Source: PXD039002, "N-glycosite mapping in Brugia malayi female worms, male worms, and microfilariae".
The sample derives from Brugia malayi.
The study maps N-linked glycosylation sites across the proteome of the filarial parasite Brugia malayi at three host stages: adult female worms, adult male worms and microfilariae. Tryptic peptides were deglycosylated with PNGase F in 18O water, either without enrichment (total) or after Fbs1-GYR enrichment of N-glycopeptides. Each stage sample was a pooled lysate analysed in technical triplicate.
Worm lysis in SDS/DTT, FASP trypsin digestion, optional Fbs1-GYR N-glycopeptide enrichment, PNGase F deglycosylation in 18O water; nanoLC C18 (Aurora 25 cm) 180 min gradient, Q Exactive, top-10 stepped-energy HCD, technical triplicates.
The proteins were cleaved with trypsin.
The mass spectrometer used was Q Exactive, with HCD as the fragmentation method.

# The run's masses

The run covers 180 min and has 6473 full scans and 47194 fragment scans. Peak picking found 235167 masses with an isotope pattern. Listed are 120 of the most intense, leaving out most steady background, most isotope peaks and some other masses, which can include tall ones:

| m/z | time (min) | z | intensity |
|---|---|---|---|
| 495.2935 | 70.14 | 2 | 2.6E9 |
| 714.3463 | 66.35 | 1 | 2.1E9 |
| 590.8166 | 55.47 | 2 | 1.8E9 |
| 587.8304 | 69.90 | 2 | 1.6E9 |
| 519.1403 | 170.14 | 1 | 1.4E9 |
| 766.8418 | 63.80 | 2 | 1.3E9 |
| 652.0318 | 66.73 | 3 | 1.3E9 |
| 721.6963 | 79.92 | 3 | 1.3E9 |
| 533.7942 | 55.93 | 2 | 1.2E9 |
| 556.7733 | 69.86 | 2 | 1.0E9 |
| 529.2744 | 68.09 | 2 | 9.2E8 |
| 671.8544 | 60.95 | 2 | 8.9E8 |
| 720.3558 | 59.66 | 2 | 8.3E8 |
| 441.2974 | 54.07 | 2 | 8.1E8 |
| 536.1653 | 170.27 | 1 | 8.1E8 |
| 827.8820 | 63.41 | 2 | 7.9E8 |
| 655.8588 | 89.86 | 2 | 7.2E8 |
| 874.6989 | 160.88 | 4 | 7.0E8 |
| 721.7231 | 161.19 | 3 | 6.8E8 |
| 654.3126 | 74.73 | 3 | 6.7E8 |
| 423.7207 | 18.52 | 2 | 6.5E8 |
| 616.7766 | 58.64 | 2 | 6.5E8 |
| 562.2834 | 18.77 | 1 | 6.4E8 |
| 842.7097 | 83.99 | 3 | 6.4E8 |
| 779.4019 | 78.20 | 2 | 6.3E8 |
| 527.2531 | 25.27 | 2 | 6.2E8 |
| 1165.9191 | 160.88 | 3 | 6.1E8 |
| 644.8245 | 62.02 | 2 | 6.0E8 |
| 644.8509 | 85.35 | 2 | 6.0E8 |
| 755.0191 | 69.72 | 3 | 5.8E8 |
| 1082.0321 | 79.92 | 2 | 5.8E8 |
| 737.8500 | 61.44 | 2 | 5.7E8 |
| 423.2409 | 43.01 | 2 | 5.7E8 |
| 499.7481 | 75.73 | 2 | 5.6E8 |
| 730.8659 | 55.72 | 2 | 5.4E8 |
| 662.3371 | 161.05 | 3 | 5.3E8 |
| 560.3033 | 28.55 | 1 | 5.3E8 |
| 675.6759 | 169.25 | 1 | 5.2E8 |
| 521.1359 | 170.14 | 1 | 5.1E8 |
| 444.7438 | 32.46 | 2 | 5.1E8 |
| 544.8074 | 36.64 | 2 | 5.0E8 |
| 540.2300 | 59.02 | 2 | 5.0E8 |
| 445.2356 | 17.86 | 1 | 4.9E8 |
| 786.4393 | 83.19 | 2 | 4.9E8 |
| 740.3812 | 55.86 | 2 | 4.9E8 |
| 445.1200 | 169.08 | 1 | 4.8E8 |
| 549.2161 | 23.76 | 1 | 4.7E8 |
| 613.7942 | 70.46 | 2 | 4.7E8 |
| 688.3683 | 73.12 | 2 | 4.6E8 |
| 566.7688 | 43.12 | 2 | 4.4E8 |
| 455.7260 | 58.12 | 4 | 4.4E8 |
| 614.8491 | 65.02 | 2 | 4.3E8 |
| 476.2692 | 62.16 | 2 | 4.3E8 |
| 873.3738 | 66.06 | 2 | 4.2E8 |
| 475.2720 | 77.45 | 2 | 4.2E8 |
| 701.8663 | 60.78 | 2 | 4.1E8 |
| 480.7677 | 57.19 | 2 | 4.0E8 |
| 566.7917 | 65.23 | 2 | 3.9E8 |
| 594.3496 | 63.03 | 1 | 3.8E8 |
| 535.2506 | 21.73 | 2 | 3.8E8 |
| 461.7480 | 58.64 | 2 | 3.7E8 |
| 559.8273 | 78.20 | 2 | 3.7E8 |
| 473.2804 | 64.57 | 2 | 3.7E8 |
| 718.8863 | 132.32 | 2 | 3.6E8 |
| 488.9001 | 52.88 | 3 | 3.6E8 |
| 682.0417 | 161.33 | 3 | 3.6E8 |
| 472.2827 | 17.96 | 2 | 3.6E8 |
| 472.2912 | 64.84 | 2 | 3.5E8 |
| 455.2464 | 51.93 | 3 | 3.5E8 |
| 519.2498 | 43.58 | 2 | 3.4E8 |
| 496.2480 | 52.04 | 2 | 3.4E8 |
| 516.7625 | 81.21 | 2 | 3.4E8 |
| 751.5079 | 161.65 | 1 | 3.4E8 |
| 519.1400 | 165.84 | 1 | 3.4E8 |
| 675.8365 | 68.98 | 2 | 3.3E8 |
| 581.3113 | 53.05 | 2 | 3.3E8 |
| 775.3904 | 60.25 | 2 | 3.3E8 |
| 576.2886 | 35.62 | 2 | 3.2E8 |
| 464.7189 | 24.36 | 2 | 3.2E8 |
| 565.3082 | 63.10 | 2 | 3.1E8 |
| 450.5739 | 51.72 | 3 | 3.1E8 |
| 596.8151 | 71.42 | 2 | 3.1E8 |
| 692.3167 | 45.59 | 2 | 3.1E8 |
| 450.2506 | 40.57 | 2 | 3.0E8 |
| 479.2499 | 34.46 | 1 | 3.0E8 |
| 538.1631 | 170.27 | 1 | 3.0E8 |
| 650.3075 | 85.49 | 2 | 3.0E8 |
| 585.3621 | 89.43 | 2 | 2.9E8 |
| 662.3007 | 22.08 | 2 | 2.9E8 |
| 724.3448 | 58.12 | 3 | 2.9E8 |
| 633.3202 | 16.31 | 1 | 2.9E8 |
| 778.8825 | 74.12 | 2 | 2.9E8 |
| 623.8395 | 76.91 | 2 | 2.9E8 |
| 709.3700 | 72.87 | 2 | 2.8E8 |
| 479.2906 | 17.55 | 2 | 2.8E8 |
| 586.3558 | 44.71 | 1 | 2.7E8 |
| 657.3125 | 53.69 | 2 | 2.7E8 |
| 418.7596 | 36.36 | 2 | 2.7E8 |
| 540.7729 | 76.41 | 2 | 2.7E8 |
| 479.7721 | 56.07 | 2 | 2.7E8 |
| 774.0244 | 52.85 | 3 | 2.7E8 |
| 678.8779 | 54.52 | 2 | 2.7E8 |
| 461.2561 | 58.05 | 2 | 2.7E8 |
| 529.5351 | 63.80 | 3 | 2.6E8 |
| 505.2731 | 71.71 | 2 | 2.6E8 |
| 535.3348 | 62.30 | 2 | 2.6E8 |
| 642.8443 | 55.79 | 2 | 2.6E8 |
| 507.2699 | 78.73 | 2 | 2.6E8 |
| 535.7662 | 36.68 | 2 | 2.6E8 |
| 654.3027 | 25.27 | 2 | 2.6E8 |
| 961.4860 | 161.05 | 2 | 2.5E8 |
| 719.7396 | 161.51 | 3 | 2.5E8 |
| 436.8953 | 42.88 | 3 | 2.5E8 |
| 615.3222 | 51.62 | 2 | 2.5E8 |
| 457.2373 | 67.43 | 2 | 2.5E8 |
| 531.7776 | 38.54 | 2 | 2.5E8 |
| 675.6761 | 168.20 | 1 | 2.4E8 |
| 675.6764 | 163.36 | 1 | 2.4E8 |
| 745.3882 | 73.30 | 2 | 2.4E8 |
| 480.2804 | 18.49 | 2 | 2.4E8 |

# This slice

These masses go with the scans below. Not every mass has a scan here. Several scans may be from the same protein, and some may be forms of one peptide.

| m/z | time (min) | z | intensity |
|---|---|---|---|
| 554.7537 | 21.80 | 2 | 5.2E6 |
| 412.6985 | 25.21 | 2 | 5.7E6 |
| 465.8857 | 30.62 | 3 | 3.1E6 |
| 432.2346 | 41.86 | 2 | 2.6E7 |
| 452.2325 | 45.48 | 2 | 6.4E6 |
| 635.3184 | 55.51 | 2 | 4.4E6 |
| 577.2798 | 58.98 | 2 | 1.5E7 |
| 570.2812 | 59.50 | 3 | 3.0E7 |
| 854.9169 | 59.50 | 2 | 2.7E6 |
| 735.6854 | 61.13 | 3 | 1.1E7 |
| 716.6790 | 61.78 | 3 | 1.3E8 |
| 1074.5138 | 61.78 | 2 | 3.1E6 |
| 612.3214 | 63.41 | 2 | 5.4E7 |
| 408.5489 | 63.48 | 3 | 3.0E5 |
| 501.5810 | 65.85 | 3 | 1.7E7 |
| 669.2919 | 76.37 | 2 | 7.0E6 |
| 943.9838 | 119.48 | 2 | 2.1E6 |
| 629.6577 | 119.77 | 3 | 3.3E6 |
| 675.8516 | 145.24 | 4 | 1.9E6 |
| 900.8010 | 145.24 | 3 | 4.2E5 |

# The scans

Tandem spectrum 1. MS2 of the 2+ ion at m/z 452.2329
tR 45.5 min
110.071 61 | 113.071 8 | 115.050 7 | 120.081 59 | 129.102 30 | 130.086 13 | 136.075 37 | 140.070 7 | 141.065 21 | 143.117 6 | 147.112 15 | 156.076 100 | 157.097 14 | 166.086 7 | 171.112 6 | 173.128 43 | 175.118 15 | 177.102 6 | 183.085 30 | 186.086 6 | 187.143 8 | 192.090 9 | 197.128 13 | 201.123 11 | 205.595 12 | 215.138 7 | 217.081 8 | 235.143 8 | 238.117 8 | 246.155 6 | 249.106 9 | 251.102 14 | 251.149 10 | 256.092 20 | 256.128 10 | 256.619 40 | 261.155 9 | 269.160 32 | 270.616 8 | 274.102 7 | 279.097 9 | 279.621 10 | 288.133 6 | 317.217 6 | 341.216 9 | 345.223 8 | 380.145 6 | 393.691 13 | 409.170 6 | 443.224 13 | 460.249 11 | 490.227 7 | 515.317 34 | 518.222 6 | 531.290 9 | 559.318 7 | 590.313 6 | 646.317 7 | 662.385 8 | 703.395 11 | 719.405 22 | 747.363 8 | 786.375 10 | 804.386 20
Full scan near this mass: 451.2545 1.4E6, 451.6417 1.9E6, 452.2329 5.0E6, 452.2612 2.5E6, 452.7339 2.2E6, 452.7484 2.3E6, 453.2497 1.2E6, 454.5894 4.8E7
Interpretation: VGTDYVLH - confident, 99%
Source protein: Probable voltage-dependent anion-selective channel, putative (Bma-vdac-1, A0A4E9ETX3)
Fragment ions:
| m/z | ion |
|---|---|
| 156.076 | y1+ |
| 269.160 | y2+ |
| 531.290 | y4+ |
| 646.317 | y5+ |
| 747.363 | y6+ |
| 804.386 | y7+ |
| 157.097 | b2+ |
| 251.149 | y2-H2O+ |
| 786.375 | y7-H2O+ |
| 393.691 | y7-H2O++ |
| 518.222 | b5-H2O+ |
| 129.102 | a2+ |
| 443.224 | p-H2O++ |
| 256.092 | int(GTD-H2O) |
| 274.102 | int(GTD) |
| 380.145 | int(TDY) |
| 110.071 | immonium H |
| 136.075 | immonium Y |

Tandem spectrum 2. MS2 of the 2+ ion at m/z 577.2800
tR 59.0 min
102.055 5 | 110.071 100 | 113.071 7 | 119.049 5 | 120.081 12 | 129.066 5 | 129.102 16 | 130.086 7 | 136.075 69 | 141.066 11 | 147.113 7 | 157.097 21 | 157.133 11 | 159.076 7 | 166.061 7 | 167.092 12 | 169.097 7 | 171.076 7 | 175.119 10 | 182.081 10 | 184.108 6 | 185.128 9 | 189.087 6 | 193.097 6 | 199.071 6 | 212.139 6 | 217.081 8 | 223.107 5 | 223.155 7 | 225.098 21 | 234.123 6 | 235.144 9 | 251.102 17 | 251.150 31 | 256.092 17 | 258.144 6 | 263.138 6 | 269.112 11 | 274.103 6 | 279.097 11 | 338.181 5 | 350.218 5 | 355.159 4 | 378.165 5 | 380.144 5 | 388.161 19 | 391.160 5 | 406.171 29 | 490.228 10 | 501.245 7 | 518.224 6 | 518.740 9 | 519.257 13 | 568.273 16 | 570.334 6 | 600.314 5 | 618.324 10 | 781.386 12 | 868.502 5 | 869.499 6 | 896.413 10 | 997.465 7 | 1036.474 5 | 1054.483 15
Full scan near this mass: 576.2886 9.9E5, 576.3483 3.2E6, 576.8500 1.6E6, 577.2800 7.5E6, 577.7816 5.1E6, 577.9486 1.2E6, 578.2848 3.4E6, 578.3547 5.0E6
Against scan 1, this peptide measures about 250.09 Da heavier. Recurring here: scan 1's b2+. Moved by the same mass: scan 1's y1+ to 406.171 (y3+ here), y2+ to 519.257 (y4+ here), y4+ to 781.386 (y6+ here), y5+ to 896.413 (y7+ here), y6+ to 997.465 (y8+ here).
Interpretation: VGTDYVLHSY - confident, 99%
Source protein: Probable voltage-dependent anion-selective channel, putative (Bma-vdac-1, A0A4E9ETX3)
Fragment ions:
| m/z | ion |
|---|---|
| 182.081 | y1+ |
| 269.112 | y2+ |
| 406.171 | y3+ |
| 519.257 | y4+ |
| 618.324 | y5+ |
| 781.386 | y6+ |
| 896.413 | y7+ |
| 997.465 | y8+ |
| 1054.483 | y9+ |
| 157.097 | b2+ |
| 258.144 | b3+ |
| 251.102 | y2-H2O+ |
| 388.161 | y3-H2O+ |
| 501.245 | y4-H2O+ |
| 600.314 | y5-H2O+ |
| 490.228 | y8-H2O++ |
| 1036.474 | y9-H2O+ |
| 518.740 | y9-H2O++ |
| 355.159 | b4-H2O+ |
| 518.224 | b5-H2O+ |
| 129.102 | a2+ |
| 568.273 | p-H2O++ |
| 141.066 | int(GT-H2O) |
| 159.076 | int(GT) |
| 189.087 | int(TD-CO) |
| 199.071 | int(TD-H2O) |
| 217.081 | int(TD) |
| 223.155 | int(LH-CO) |
| 225.098 | int(HS) |
| 235.144 | int(YV-CO) |
| 251.150 | int(LH) |
| 256.092 | int(GTD-H2O) |
| 263.138 | int(YV) |
| 274.103 | int(GTD) |
| 279.097 | int(DY) |
| 338.181 | int(LHS) |
| 350.218 | int(VLH) |
| 378.165 | int(DYV) |
| 380.144 | int(TDY) |
| 110.071 | immonium H |
| 136.075 | immonium Y |

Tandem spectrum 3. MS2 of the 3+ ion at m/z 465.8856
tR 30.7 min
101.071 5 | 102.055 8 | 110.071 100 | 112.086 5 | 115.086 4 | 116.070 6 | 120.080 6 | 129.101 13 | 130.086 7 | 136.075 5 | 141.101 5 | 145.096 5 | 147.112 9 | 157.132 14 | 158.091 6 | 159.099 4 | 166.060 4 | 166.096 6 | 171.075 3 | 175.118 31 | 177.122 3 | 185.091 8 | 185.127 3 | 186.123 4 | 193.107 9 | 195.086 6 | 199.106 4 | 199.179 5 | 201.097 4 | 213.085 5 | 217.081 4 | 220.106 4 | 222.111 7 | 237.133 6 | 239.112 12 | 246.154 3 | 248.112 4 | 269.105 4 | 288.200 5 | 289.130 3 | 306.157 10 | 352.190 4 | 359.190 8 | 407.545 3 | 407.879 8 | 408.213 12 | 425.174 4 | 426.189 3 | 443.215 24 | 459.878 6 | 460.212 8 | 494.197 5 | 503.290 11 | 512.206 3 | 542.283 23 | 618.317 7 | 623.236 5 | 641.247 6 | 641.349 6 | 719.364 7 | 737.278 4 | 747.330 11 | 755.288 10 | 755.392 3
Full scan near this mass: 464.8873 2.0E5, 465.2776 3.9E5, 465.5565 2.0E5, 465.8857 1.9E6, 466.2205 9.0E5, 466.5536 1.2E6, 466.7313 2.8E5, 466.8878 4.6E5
Interpretation: HTADSENVVHMR - confident, 99%
Source protein: Endoplasmic reticulum transmembrane protein (Bm6822, A0A0K0JPS3)
Fragment ions:
| m/z | ion |
|---|---|
| 175.118 | y1+ |
| 306.157 | y2+ |
| 443.215 | y3+ |
| 222.111 | y3++ |
| 542.283 | y4+ |
| 641.349 | y5+ |
| 755.392 | y6+ |
| 239.112 | b2+ |
| 425.174 | b4+ |
| 512.206 | b5+ |
| 641.247 | b6+ |
| 755.288 | b7+ |
| 158.091 | y1-NH3+ |
| 289.130 | y2-NH3+ |
| 426.189 | y3-NH3+ |
| 494.197 | b5-H2O+ |
| 623.236 | b6-H2O+ |
| 737.278 | b7-H2O+ |
| 459.878 | p-H2O+++ |
| 460.212 | p-NH3+++ |
| 217.081 | int(SE) |
| 237.133 | int(VH) |
| 269.105 | int(HM) |
| 102.055 | immonium E |
| 110.071 | immonium H |
| 112.086 | immonium R-NH3 |

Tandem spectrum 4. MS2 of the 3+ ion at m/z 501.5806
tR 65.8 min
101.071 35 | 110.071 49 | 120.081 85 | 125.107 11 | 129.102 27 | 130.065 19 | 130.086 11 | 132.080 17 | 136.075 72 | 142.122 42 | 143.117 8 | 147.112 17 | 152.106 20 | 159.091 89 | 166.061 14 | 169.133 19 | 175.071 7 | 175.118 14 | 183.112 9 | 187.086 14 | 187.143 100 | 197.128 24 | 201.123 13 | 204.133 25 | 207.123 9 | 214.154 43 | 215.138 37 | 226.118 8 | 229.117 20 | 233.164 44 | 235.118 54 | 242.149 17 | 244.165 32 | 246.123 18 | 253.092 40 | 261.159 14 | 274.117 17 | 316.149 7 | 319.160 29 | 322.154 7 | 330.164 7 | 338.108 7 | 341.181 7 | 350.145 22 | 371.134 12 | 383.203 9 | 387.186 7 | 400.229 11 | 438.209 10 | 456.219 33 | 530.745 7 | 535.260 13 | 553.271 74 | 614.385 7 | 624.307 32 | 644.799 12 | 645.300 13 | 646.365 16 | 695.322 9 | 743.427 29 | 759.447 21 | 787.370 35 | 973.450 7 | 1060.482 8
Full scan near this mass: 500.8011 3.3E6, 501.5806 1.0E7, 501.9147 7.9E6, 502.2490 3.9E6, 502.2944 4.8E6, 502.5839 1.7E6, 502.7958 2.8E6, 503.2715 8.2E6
Interpretation: LTLDSWYAPHN[Deamidated]GK - confident, 99%
Source protein: Probable voltage-dependent anion-selective channel, putative (Bma-vdac-1, A0A4E9ETX3)
Fragment ions:
| m/z | ion |
|---|---|
| 147.112 | y1+ |
| 204.133 | y2+ |
| 319.160 | y3+ |
| 456.219 | y4+ |
| 553.271 | y5+ |
| 624.307 | y6+ |
| 787.370 | y7+ |
| 973.450 | y8+ |
| 1060.482 | y9+ |
| 530.745 | y9++ |
| 644.799 | y11++ |
| 695.322 | y12++ |
| 215.138 | b2+ |
| 129.102 | y1-H2O+ |
| 130.086 | y1-NH3+ |
| 438.209 | y4-H2O+ |
| 197.128 | b2-H2O+ |
| 187.143 | a2+ |
| 201.123 | int(LD-CO) |
| 207.123 | int(PH-CO) |
| 229.117 | int(LD) |
| 235.118 | int(PH) |
| 246.123 | int(SW-CO) |
| 253.092 | int(HN[Deamidated]) |
| 274.117 | int(SW) |
| 316.149 | int(LDS) |
| 330.164 | int(TLD) |
| 350.145 | int(PHN[Deamidated]) |
| 110.071 | immonium H |
| 136.075 | immonium Y |
| 159.091 | immonium W |
| 645.300 | y11++ isotope |

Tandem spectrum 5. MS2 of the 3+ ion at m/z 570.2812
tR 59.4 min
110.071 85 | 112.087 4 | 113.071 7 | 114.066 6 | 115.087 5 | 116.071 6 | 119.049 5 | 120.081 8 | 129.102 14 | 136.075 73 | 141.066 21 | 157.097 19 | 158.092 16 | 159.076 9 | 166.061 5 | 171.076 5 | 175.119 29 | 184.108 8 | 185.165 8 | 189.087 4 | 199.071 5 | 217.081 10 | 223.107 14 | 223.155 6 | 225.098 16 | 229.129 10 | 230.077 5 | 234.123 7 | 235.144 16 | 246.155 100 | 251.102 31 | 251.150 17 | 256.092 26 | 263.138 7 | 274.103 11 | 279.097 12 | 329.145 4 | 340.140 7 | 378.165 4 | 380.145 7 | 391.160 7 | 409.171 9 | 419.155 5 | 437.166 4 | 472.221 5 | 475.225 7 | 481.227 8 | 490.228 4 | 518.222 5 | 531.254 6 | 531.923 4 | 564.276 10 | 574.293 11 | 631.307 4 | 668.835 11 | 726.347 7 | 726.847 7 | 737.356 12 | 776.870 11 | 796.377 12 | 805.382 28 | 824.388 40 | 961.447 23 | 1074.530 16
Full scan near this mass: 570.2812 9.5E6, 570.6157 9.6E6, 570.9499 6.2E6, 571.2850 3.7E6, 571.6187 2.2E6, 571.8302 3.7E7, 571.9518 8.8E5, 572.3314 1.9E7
Compared with scan 2, the neutral mass is about 555.28 Da heavier. Recurring here: that scan's b2+. Shifted by that mass: that scan's y1+ to 737.356 (y6+ here), y2+ to 824.388 (y7+ here), y3+ to 961.447 (y8+ here), y4+ to 1074.530 (y9+ here).
Interpretation: VGTDYVLHSYVNDAR - confident, 99%
Source protein: Probable voltage-dependent anion-selective channel, putative (Bma-vdac-1, A0A4E9ETX3)
Fragment ions:
| m/z | ion |
|---|---|
| 175.119 | y1+ |
| 246.155 | y2+ |
| 475.225 | y4+ |
| 574.293 | y5+ |
| 737.356 | y6+ |
| 824.388 | y7+ |
| 961.447 | y8+ |
| 481.227 | y8++ |
| 1074.530 | y9+ |
| 668.835 | y11++ |
| 726.347 | y12++ |
| 776.870 | y13++ |
| 805.382 | y14++ |
| 157.097 | b2+ |
| 158.092 | y1-NH3+ |
| 229.129 | y2-NH3+ |
| 472.221 | y8-H2O++ |
| 796.377 | y14-H2O++ |
| 518.222 | b5-H2O+ |
| 129.102 | a2+ |
| 564.276 | p-H2O+++ |
| 141.066 | int(GT-H2O) |
| 159.076 | int(GT) |
| 189.087 | int(TD-CO) |
| 199.071 | int(TD-H2O) |
| 217.081 | int(TD) |
| 223.107 | int(SY-CO) |
| 223.155 | int(LH-CO) |
| 225.098 | int(HS) |
| 230.077 | int(ND) |
| 235.144 | int(YV-CO) |
| 251.102 | int(SY) |
| 251.150 | int(LH) |
| 256.092 | int(GTD-H2O) |
| 263.138 | int(YV) |
| 274.103 | int(GTD) |
| 279.097 | int(DY) |
| 329.145 | int(VND) |
| 378.165 | int(DYV) |
| 380.145 | int(TDY) |
| 437.166 | int(GTDY) |
| 110.071 | immonium H |
| 112.087 | immonium R-NH3 |
| 136.075 | immonium Y |
| 726.847 | y12++ isotope |

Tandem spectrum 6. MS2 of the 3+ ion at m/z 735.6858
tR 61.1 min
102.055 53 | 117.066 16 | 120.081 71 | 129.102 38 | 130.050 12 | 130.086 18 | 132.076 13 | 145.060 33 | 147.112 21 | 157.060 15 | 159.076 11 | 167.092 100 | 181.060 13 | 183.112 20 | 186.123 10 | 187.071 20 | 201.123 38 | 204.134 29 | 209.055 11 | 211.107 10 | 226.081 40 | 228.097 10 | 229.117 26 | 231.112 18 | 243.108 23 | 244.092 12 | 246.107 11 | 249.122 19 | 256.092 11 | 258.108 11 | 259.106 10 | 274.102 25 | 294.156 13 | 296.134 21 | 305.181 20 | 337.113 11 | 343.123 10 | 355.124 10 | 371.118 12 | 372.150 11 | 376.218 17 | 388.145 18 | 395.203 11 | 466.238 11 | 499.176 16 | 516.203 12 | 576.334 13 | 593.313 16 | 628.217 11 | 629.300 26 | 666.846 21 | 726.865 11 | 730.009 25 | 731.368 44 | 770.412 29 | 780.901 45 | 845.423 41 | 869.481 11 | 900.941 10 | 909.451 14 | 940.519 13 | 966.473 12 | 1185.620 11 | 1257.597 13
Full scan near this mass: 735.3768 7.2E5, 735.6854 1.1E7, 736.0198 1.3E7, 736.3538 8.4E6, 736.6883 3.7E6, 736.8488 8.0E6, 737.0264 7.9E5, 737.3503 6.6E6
Interpretation: SGENQEVEFSSAAVH[Carbamidomethyl]TVATGK - fairly confident, 90%
Source protein: Probable voltage-dependent anion-selective channel, putative (Bma-vdac-1, A0A4E9ETX3)
Fragment ions:
| m/z | ion |
|---|---|
| 147.112 | y1+ |
| 204.134 | y2+ |
| 305.181 | y3+ |
| 376.218 | y4+ |
| 576.334 | y6+ |
| 770.412 | y7+ |
| 869.481 | y8+ |
| 940.519 | y9+ |
| 1185.620 | y12+ |
| 593.313 | y12++ |
| 666.846 | y13++ |
| 731.368 | y14++ |
| 780.901 | y15++ |
| 845.423 | y16++ |
| 909.451 | y17++ |
| 966.473 | y18++ |
| 145.060 | b2+ |
| 274.102 | b3+ |
| 388.145 | b4+ |
| 516.203 | b5+ |
| 129.102 | y1-H2O+ |
| 130.086 | y1-NH3+ |
| 186.123 | y2-H2O+ |
| 900.941 | y17-NH3++ |
| 256.092 | b3-H2O+ |
| 371.118 | b4-NH3+ |
| 499.176 | b5-NH3+ |
| 628.217 | b6-NH3+ |
| 117.066 | a2+ |
| 246.107 | a3+ |
| 730.009 | p-NH3+++ |
| 159.076 | int(SA) |
| 183.112 | int(TV-H2O) |
| 187.071 | int(GE) |
| 201.123 | int(TV) |
| 211.107 | int(EV-H2O) |
| 226.081 | int(EN-H2O) |
| 229.117 | int(EV) |
| 243.108 | int(NQ) |
| 244.092 | int(EN) |
| 258.108 | int(QE) |
| 294.156 | int(VH[Carbamidomethyl]) |
| 296.134 | int(H[Carbamidomethyl]T) |
| 372.150 | int(ENQ) |
| 395.203 | int(VH[Carbamidomethyl]T) |
| 466.238 | int(AVH[Carbamidomethyl]T) |
| 102.055 | immonium E |
| 120.081 | immonium F |

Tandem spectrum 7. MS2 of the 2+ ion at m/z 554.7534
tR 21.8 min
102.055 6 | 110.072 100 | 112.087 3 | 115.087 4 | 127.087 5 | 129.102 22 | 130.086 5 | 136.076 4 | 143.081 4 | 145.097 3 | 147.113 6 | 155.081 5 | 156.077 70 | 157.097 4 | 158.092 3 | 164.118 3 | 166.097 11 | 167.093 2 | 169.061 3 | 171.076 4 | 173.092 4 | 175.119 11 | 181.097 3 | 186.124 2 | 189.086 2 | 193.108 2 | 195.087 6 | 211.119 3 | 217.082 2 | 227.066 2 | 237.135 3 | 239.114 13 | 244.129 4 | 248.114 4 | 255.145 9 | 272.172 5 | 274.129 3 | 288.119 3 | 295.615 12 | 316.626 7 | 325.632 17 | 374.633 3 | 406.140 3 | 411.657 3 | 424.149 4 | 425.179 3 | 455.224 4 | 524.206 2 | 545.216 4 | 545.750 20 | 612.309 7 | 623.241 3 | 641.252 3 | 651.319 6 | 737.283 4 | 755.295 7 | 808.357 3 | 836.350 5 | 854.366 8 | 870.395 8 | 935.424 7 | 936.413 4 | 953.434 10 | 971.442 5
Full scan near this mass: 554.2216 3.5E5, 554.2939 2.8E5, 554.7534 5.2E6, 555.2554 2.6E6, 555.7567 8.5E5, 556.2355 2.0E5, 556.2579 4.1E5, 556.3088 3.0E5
Against scan 3, the neutral mass is about 287.14 Da lighter. Shared peaks include scan 3's b2+, b4+, b6+ and b7+. Shifted by that mass: scan 3's y3+ to 156.077 (y1+ here), y4+ to 255.145 (y2+ here).
Interpretation: HTADSENVVH - confident, 99%
Source protein: Endoplasmic reticulum transmembrane protein (Bm6822, A0A0K0JPS3)
Fragment ions:
| m/z | ion |
|---|---|
| 156.077 | y1+ |
| 255.145 | y2+ |
| 870.395 | y8+ |
| 971.442 | y9+ |
| 239.114 | b2+ |
| 425.179 | b4+ |
| 641.252 | b6+ |
| 755.295 | b7+ |
| 854.366 | b8+ |
| 953.434 | b9+ |
| 237.135 | y2-H2O+ |
| 623.241 | b6-H2O+ |
| 737.283 | b7-H2O+ |
| 836.350 | b8-H2O+ |
| 935.424 | b9-H2O+ |
| 936.413 | b9-NH3+ |
| 211.119 | a2+ |
| 545.750 | p-H2O++ |
| 145.097 | int(TA-CO) |
| 155.081 | int(TA-H2O) |
| 173.092 | int(TA) |
| 189.086 | int(SE-CO) |
| 217.082 | int(SE) |
| 288.119 | int(TAD) |
| 102.055 | immonium E |
| 110.072 | immonium H |

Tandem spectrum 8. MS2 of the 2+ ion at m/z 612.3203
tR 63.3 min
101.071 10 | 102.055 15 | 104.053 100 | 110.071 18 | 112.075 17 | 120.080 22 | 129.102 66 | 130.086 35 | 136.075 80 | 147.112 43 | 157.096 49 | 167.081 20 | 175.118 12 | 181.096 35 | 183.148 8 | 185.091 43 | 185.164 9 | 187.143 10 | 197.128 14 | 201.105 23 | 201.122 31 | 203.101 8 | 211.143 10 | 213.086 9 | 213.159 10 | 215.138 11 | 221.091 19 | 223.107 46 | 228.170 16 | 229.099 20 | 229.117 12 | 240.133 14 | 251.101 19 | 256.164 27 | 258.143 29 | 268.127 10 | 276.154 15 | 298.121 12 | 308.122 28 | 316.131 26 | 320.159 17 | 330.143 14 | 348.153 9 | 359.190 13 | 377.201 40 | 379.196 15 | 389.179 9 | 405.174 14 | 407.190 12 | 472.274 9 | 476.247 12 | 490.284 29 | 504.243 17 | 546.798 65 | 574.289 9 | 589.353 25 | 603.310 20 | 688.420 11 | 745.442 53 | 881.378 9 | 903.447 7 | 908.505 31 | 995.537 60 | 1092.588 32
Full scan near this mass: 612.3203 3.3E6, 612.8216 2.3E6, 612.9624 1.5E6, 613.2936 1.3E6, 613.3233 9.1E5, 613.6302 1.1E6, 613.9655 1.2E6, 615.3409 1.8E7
Interpretation: MPSYGVVLTEK - confident, 99%
Source protein: Probable voltage-dependent anion-selective channel, putative (Bma-vdac-1, A0A4E9ETX3)
Fragment ions:
| m/z | ion |
|---|---|
| 147.112 | y1+ |
| 276.154 | y2+ |
| 377.201 | y3+ |
| 490.284 | y4+ |
| 589.353 | y5+ |
| 688.420 | y6+ |
| 745.442 | y7+ |
| 908.505 | y8+ |
| 995.537 | y9+ |
| 1092.588 | y10+ |
| 546.798 | y10++ |
| 229.099 | b2+ |
| 316.131 | b3+ |
| 129.102 | y1-H2O+ |
| 130.086 | y1-NH3+ |
| 258.143 | y2-H2O+ |
| 359.190 | y3-H2O+ |
| 472.274 | y4-H2O+ |
| 298.121 | b3-H2O+ |
| 201.105 | a2+ |
| 603.310 | p-H2O++ |
| 157.096 | int(GV) |
| 167.081 | int(PS-H2O) |
| 185.091 | int(PS) |
| 185.164 | int(VL-CO) |
| 187.143 | int(LT-CO) |
| 197.128 | int(LT-H2O) |
| 213.159 | int(VL) |
| 215.138 | int(LT) |
| 221.091 | int(YG) |
| 223.107 | int(SY-CO) |
| 251.101 | int(SY) |
| 256.164 | int(GVV) |
| 308.122 | int(SYG) |
| 320.159 | int(YGV) |
| 330.143 | int(PSY-H2O) |
| 348.153 | int(PSY) |
| 405.174 | int(PSYG) |
| 407.190 | int(SYGV) |
| 504.243 | int(PSYGV) |
| 102.055 | immonium E |
| 104.053 | immonium M |
| 136.075 | immonium Y |

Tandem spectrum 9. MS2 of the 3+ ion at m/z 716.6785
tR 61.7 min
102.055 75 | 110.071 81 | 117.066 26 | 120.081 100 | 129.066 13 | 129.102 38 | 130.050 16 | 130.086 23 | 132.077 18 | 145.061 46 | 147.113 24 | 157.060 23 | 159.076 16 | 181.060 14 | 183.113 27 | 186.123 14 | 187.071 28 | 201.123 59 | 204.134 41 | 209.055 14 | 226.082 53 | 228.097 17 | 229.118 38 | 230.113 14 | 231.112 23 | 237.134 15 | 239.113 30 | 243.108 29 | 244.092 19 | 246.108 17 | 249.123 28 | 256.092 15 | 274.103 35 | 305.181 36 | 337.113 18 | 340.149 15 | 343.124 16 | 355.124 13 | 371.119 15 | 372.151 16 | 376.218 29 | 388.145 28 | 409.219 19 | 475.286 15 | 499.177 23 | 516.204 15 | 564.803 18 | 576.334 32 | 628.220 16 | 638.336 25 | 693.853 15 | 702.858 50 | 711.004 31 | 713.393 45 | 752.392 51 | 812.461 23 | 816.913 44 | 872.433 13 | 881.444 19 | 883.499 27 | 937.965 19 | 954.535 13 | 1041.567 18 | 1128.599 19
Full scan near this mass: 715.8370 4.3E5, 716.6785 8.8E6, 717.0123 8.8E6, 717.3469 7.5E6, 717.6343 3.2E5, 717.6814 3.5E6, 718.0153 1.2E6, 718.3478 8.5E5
Against scan 6, the neutral mass is about 57.02 Da lighter. The peaks in common include scan 6's b3+, b4+, b5+, y1+, y2+, y3+, y4+ and y6+. Moved by the same mass, divided by the ion's charge: scan 6's y7+ to 713.393, y8+ to 812.461, y9+ to 883.499, y12+ to 1128.599, y12++ to 564.803.
Interpretation: SGENQEVEFSSAAVHTVATGK - confident, 99%
Source protein: Probable voltage-dependent anion-selective channel, putative (Bma-vdac-1, A0A4E9ETX3)
Fragment ions:
| m/z | ion |
|---|---|
| 147.113 | y1+ |
| 204.134 | y2+ |
| 305.181 | y3+ |
| 376.218 | y4+ |
| 475.286 | y5+ |
| 576.334 | y6+ |
| 713.393 | y7+ |
| 812.461 | y8+ |
| 883.499 | y9+ |
| 954.535 | y10+ |
| 1041.567 | y11+ |
| 1128.599 | y12+ |
| 564.803 | y12++ |
| 638.336 | y13++ |
| 702.858 | y14++ |
| 752.392 | y15++ |
| 816.913 | y16++ |
| 937.965 | y18++ |
| 145.061 | b2+ |
| 274.103 | b3+ |
| 388.145 | b4+ |
| 516.204 | b5+ |
| 129.102 | y1-H2O+ |
| 130.086 | y1-NH3+ |
| 186.123 | y2-H2O+ |
| 693.853 | y14-H2O++ |
| 872.433 | y17-NH3++ |
| 256.092 | b3-H2O+ |
| 371.119 | b4-NH3+ |
| 499.177 | b5-NH3+ |
| 628.220 | b6-NH3+ |
| 117.066 | a2+ |
| 246.108 | a3+ |
| 711.004 | p-NH3+++ |
| 159.076 | int(SA) |
| 183.113 | int(TV-H2O) |
| 187.071 | int(GE) |
| 201.123 | int(TV) |
| 226.082 | int(EN-H2O) |
| 229.118 | int(EV) |
| 230.113 | int(SAA) |
| 237.134 | int(VH) |
| 239.113 | int(HT) |
| 243.108 | int(NQ) |
| 244.092 | int(EN) |
| 372.151 | int(ENQ) |
| 409.219 | int(AVHT) |
| 102.055 | immonium E |
| 110.071 | immonium H |
| 120.081 | immonium F |

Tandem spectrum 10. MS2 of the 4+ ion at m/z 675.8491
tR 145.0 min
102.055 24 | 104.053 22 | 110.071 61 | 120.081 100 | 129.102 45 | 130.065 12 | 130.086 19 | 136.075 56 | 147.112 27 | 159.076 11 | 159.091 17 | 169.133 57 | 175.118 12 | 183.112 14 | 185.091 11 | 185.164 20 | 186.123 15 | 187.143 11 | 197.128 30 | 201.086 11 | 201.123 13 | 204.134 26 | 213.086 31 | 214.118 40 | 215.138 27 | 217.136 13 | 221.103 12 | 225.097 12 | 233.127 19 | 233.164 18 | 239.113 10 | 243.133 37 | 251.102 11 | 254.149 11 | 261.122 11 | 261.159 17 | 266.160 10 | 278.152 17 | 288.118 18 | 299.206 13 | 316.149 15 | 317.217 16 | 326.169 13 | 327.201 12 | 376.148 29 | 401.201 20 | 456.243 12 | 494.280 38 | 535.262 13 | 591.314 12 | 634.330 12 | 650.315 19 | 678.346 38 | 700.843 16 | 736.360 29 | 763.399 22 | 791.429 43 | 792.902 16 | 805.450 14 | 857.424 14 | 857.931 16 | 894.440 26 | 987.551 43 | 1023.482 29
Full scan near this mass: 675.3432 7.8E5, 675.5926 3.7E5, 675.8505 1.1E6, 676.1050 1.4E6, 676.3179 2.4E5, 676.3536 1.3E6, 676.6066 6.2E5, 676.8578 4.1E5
Interpretation: KHTLPDLPYDYGALEPVLSAEIMK - fairly confident, 90%
Source protein: Superoxide dismutase (Bm13778, A0A0K0IYY8)
Fragment ions:
| m/z | ion |
|---|---|
| 147.112 | y1+ |
| 278.152 | y2+ |
| 591.314 | y5+ |
| 678.346 | y6+ |
| 791.429 | y7+ |
| 987.551 | y9+ |
| 494.280 | y9++ |
| 266.160 | b2+ |
| 805.450 | b7+ |
| 700.843 | b12++ |
| 736.360 | b13++ |
| 792.902 | b14++ |
| 857.424 | b15++ |
| 129.102 | y1-H2O+ |
| 130.086 | y1-NH3+ |
| 261.122 | y2-NH3+ |
| 288.118 | int(SAE) |
| 326.169 | int(LPD) |
| 376.148 | int(PYD) |
| 401.201 | int(LSAE) |
| 102.055 | immonium E |
| 104.053 | immonium M |
| 110.071 | immonium H |
| 136.075 | immonium Y |
| 857.931 | b15++ isotope |

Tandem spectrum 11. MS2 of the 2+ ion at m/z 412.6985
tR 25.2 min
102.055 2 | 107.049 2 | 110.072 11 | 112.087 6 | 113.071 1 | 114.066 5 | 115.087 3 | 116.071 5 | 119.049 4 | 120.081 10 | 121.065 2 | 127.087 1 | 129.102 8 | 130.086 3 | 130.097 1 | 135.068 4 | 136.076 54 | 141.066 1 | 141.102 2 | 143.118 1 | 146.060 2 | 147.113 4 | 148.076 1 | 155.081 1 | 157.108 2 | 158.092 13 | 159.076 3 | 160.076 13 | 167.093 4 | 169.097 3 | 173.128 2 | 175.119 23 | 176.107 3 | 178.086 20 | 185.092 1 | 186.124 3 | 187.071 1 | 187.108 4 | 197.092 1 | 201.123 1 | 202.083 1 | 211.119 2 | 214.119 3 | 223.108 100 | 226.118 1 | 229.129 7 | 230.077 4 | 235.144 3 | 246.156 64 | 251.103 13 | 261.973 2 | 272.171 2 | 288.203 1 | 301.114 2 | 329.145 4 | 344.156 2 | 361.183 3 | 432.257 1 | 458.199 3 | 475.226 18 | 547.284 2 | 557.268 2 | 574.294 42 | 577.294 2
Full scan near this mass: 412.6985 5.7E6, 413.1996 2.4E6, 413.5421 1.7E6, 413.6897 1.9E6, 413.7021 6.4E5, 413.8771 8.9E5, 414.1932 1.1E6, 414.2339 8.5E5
Against scan 5, this peptide measures about 884.44 Da lighter. The peaks in common include scan 5's y1+, y2+, y4+ and y5+.
Interpretation: SYVNDAR - confident, 99%
Source protein: Probable voltage-dependent anion-selective channel, putative (Bma-vdac-1, A0A4E9ETX3)
Fragment ions:
| m/z | ion |
|---|---|
| 175.119 | y1+ |
| 246.156 | y2+ |
| 361.183 | y3+ |
| 475.226 | y4+ |
| 574.294 | y5+ |
| 251.103 | b2+ |
| 157.108 | y1-H2O+ |
| 158.092 | y1-NH3+ |
| 229.129 | y2-NH3+ |
| 344.156 | y3-NH3+ |
| 458.199 | y4-NH3+ |
| 557.268 | y5-NH3+ |
| 223.108 | a2+ |
| 159.076 | int(DA-CO) |
| 186.124 | int(VN-CO) |
| 187.071 | int(DA) |
| 202.083 | int(ND-CO) |
| 214.119 | int(VN) |
| 230.077 | int(ND) |
| 301.114 | int(NDA) |
| 329.145 | int(VND) |
| 112.087 | immonium R-NH3 |
| 136.076 | immonium Y |

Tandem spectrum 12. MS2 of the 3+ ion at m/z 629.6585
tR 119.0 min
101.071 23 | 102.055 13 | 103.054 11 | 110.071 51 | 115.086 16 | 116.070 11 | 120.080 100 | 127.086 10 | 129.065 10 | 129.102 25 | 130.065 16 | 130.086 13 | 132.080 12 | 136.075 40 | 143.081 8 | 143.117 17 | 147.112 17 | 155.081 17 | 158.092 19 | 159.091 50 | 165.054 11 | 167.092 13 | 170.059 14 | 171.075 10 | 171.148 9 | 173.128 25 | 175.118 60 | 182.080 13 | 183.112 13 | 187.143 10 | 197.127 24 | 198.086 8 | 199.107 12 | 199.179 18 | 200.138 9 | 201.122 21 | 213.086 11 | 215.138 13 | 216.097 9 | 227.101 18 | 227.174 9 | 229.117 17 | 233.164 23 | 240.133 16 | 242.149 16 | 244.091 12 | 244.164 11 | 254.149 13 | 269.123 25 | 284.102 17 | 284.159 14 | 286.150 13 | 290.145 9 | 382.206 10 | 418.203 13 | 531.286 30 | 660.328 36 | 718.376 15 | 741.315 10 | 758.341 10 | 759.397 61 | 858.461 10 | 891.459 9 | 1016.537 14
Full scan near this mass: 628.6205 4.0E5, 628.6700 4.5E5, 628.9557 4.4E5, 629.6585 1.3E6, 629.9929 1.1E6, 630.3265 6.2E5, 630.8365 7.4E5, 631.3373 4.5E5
Interpretation: WNTENLLGTVVEIQDR - confident, 99%
Source protein: Probable voltage-dependent anion-selective channel, putative (Bma-vdac-1, A0A4E9ETX3)
Fragment ions:
| m/z | ion |
|---|---|
| 175.118 | y1+ |
| 290.145 | y2+ |
| 418.203 | y3+ |
| 531.286 | y4+ |
| 660.328 | y5+ |
| 759.397 | y6+ |
| 858.461 | y7+ |
| 1016.537 | y9+ |
| 758.341 | b6+ |
| 158.092 | y1-NH3+ |
| 284.102 | b2-NH3+ |
| 741.315 | b6-NH3+ |
| 101.071 | immonium Q |
| 102.055 | immonium E |
| 159.091 | immonium W |

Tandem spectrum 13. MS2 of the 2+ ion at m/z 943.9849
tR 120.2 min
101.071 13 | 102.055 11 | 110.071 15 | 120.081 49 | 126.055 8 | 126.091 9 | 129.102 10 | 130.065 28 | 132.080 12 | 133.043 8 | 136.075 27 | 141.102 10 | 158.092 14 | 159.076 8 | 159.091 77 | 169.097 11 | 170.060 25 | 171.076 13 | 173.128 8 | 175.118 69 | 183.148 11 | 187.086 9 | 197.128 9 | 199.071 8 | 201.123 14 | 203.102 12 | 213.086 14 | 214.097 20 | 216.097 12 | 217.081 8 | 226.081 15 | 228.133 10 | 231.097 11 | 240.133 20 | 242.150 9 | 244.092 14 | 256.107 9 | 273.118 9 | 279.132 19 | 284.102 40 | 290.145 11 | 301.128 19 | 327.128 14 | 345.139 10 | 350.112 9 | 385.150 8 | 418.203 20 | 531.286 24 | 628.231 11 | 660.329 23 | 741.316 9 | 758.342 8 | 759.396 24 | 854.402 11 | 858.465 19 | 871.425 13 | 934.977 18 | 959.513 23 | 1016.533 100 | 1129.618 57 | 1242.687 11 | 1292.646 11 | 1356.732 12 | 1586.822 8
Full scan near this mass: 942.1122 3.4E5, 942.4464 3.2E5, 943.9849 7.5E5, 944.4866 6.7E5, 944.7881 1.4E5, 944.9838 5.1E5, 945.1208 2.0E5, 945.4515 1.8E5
The same neutral mass as scan 12, at another charge. Shared peaks include scan 12's y1+, y2+, y3+, y4+, y5+, y6+, y7+ and y9+.
Interpretation: WNTENLLGTVVEIQDR - confident, 99%
Source protein: Probable voltage-dependent anion-selective channel, putative (Bma-vdac-1, A0A4E9ETX3)
Fragment ions:
| m/z | ion |
|---|---|
| 175.118 | y1+ |
| 290.145 | y2+ |
| 418.203 | y3+ |
| 531.286 | y4+ |
| 660.329 | y5+ |
| 759.396 | y6+ |
| 858.465 | y7+ |
| 959.513 | y8+ |
| 1016.533 | y9+ |
| 1129.618 | y10+ |
| 1356.732 | y12+ |
| 1586.822 | y14+ |
| 301.128 | b2+ |
| 758.342 | b6+ |
| 871.425 | b7+ |
| 158.092 | y1-NH3+ |
| 273.118 | y2-NH3+ |
| 284.102 | b2-NH3+ |
| 385.150 | b3-NH3+ |
| 628.231 | b5-NH3+ |
| 741.316 | b6-NH3+ |
| 854.402 | b7-NH3+ |
| 934.977 | p-H2O++ |
| 159.076 | int(GT) |
| 173.128 | int(TV-CO) |
| 201.123 | int(TV) |
| 203.102 | int(TE-CO) |
| 213.086 | int(TE-H2O) |
| 216.097 | int(NT) |
| 226.081 | int(EN-H2O) |
| 228.133 | int(NL) |
| 231.097 | int(TE) |
| 242.150 | int(IQ) |
| 244.092 | int(EN) |
| 327.128 | int(NTE-H2O) |
| 345.139 | int(NTE) |
| 101.071 | immonium Q |
| 102.055 | immonium E |
| 159.091 | immonium W |

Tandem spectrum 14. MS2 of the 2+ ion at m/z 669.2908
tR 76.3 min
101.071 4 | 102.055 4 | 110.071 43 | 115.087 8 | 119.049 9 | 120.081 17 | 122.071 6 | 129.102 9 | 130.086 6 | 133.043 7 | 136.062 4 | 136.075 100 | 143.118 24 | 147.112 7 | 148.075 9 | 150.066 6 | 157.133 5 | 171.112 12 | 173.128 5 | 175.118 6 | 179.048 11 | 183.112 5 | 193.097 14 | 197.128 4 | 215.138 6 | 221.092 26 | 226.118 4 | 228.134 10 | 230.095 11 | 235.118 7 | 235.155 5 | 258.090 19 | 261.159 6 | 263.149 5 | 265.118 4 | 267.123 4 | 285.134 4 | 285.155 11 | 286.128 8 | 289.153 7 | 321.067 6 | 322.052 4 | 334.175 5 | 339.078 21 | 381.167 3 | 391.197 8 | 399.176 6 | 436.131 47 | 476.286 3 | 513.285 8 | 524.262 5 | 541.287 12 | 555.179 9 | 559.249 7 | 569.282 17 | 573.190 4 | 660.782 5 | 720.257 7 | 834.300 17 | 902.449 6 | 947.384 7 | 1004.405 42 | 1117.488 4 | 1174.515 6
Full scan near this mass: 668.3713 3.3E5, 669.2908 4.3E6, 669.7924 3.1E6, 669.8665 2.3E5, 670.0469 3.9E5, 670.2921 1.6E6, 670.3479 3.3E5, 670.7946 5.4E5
Interpretation: YGIGLNFHPC[Carbamidomethyl]C[Carbamidomethyl] - confident, 99%
Source protein: Probable voltage-dependent anion-selective channel, putative (Bma-vdac-1, A0A4E9ETX3)
Fragment ions:
| m/z | ion |
|---|---|
| 179.048 | y1+ |
| 339.078 | y2+ |
| 436.131 | y3+ |
| 573.190 | y4+ |
| 720.257 | y5+ |
| 834.300 | y6+ |
| 947.384 | y7+ |
| 1004.405 | y8+ |
| 1117.488 | y9+ |
| 559.249 | y9++ |
| 1174.515 | y10+ |
| 221.092 | b2+ |
| 334.175 | b3+ |
| 391.197 | b4+ |
| 902.449 | b8+ |
| 321.067 | y2-H2O+ |
| 555.179 | y4-H2O+ |
| 193.097 | a2+ |
| 660.782 | p-NH3++ |
| 143.118 | int(GI-CO) |
| 171.112 | int(GI) |
| 228.134 | int(LN) |
| 230.095 | int(PC[Carbamidomethyl]-CO) |
| 235.118 | int(HP) |
| 258.090 | int(PC[Carbamidomethyl]) |
| 285.134 | int(FH) |
| 285.155 | int(GLN) |
| 399.176 | int(NFH) |
| 110.071 | immonium H |
| 120.081 | immonium F |
| 133.043 | immonium C(cam) |
| 136.075 | immonium Y |

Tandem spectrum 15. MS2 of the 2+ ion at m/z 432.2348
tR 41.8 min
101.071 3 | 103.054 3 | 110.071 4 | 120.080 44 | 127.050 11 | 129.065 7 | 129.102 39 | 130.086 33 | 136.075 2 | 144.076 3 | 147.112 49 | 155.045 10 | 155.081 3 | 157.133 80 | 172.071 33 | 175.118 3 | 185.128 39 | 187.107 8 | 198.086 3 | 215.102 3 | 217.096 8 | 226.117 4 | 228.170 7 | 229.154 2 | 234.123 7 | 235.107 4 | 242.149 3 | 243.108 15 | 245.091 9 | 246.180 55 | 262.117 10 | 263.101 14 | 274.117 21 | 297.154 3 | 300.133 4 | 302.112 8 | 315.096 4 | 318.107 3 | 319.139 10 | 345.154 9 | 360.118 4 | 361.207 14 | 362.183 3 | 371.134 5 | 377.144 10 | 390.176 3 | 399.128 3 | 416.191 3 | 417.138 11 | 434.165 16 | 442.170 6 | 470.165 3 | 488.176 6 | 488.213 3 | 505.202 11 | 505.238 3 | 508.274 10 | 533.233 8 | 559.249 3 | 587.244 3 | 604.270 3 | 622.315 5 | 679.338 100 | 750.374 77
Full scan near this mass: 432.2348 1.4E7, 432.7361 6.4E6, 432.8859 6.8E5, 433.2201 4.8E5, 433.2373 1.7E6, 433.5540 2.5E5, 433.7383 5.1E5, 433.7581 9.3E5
Interpretation: LAGNFDVK - confident, 99%
Source protein: Probable voltage-dependent anion-selective channel, putative (Bma-vdac-1, A0A4E9ETX3)
Fragment ions:
| m/z | ion |
|---|---|
| 147.112 | y1+ |
| 246.180 | y2+ |
| 361.207 | y3+ |
| 508.274 | y4+ |
| 622.315 | y5+ |
| 679.338 | y6+ |
| 750.374 | y7+ |
| 185.128 | b2+ |
| 242.149 | b3+ |
| 129.102 | y1-H2O+ |
| 130.086 | y1-NH3+ |
| 228.170 | y2-H2O+ |
| 229.154 | y2-NH3+ |
| 157.133 | a2+ |
| 101.071 | int(AG-CO) |
| 129.065 | int(AG) |
| 144.076 | int(GN-CO) |
| 172.071 | int(GN) |
| 187.107 | int(DV-CO) |
| 215.102 | int(DV) |
| 234.123 | int(NF-CO) |
| 235.107 | int(FD-CO) |
| 243.108 | int(AGN) |
| 262.117 | int(NF) |
| 263.101 | int(FD) |
| 319.139 | int(GNF) |
| 377.144 | int(NFD) |
| 390.176 | int(AGNF) |
| 434.165 | int(GNFD) |
| 120.080 | immonium F |

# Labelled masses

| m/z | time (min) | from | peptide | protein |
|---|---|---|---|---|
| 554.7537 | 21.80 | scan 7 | HTADSENVVH | Endoplasmic reticulum transmembrane protein (A0A0K0JPS3) |
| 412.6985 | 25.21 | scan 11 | SYVNDAR | Bma-vdac-1 |
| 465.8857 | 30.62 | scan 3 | HTADSENVVHMR | Endoplasmic reticulum transmembrane protein (A0A0K0JPS3) |
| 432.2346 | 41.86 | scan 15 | LAGNFDVK | Bma-vdac-1 |
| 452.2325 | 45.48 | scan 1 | VGTDYVLH | Bma-vdac-1 |
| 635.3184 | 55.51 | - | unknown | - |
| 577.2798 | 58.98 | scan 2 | VGTDYVLHSY | Bma-vdac-1 |
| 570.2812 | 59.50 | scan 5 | VGTDYVLHSYVNDAR | Bma-vdac-1 |
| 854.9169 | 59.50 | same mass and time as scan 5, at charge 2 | VGTDYVLHSYVNDAR | Bma-vdac-1 |
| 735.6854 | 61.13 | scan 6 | SGENQEVEFSSAAVH[Carbamidomethyl]TVATGK | Bma-vdac-1 |
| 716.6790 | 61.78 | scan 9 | SGENQEVEFSSAAVHTVATGK | Bma-vdac-1 |
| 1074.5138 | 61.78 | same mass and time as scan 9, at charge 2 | SGENQEVEFSSAAVHTVATGK | Bma-vdac-1 |
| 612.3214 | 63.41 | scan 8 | MPSYGVVLTEK | Bma-vdac-1 |
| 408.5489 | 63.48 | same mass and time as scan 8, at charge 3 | MPSYGVVLTEK | Bma-vdac-1 |
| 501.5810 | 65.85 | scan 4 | LTLDSWYAPHN[Deamidated]GK | Bma-vdac-1 |
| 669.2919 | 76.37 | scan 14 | YGIGLNFHPC[Carbamidomethyl]C[Carbamidomethyl] | Bma-vdac-1 |
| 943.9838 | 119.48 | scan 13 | WNTENLLGTVVEIQDR | Bma-vdac-1 |
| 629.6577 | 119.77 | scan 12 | WNTENLLGTVVEIQDR | Bma-vdac-1 |
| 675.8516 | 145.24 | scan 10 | KHTLPDLPYDYGALEPVLSAEIMK | Superoxide dismutase (A0A0K0IYY8) |
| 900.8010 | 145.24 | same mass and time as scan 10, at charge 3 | KHTLPDLPYDYGALEPVLSAEIMK | Superoxide dismutase (A0A0K0IYY8) |

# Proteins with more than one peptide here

- Scans 1, 2, 4, 5, 6, 8, 9, 11, 12, 13, 14 and 15: 10 peptides of Probable voltage-dependent anion-selective channel, putative (Bma-vdac-1, A0A4E9ETX3). These scans cover residues 34-62, 65-91, 98-110, 174-188 and 274-284 of its 284 residues.
- Scans 3 and 7: 2 peptides of Endoplasmic reticulum transmembrane protein (Bm6822, A0A0K0JPS3). These scans cover residues 103-114 of its 232 residues.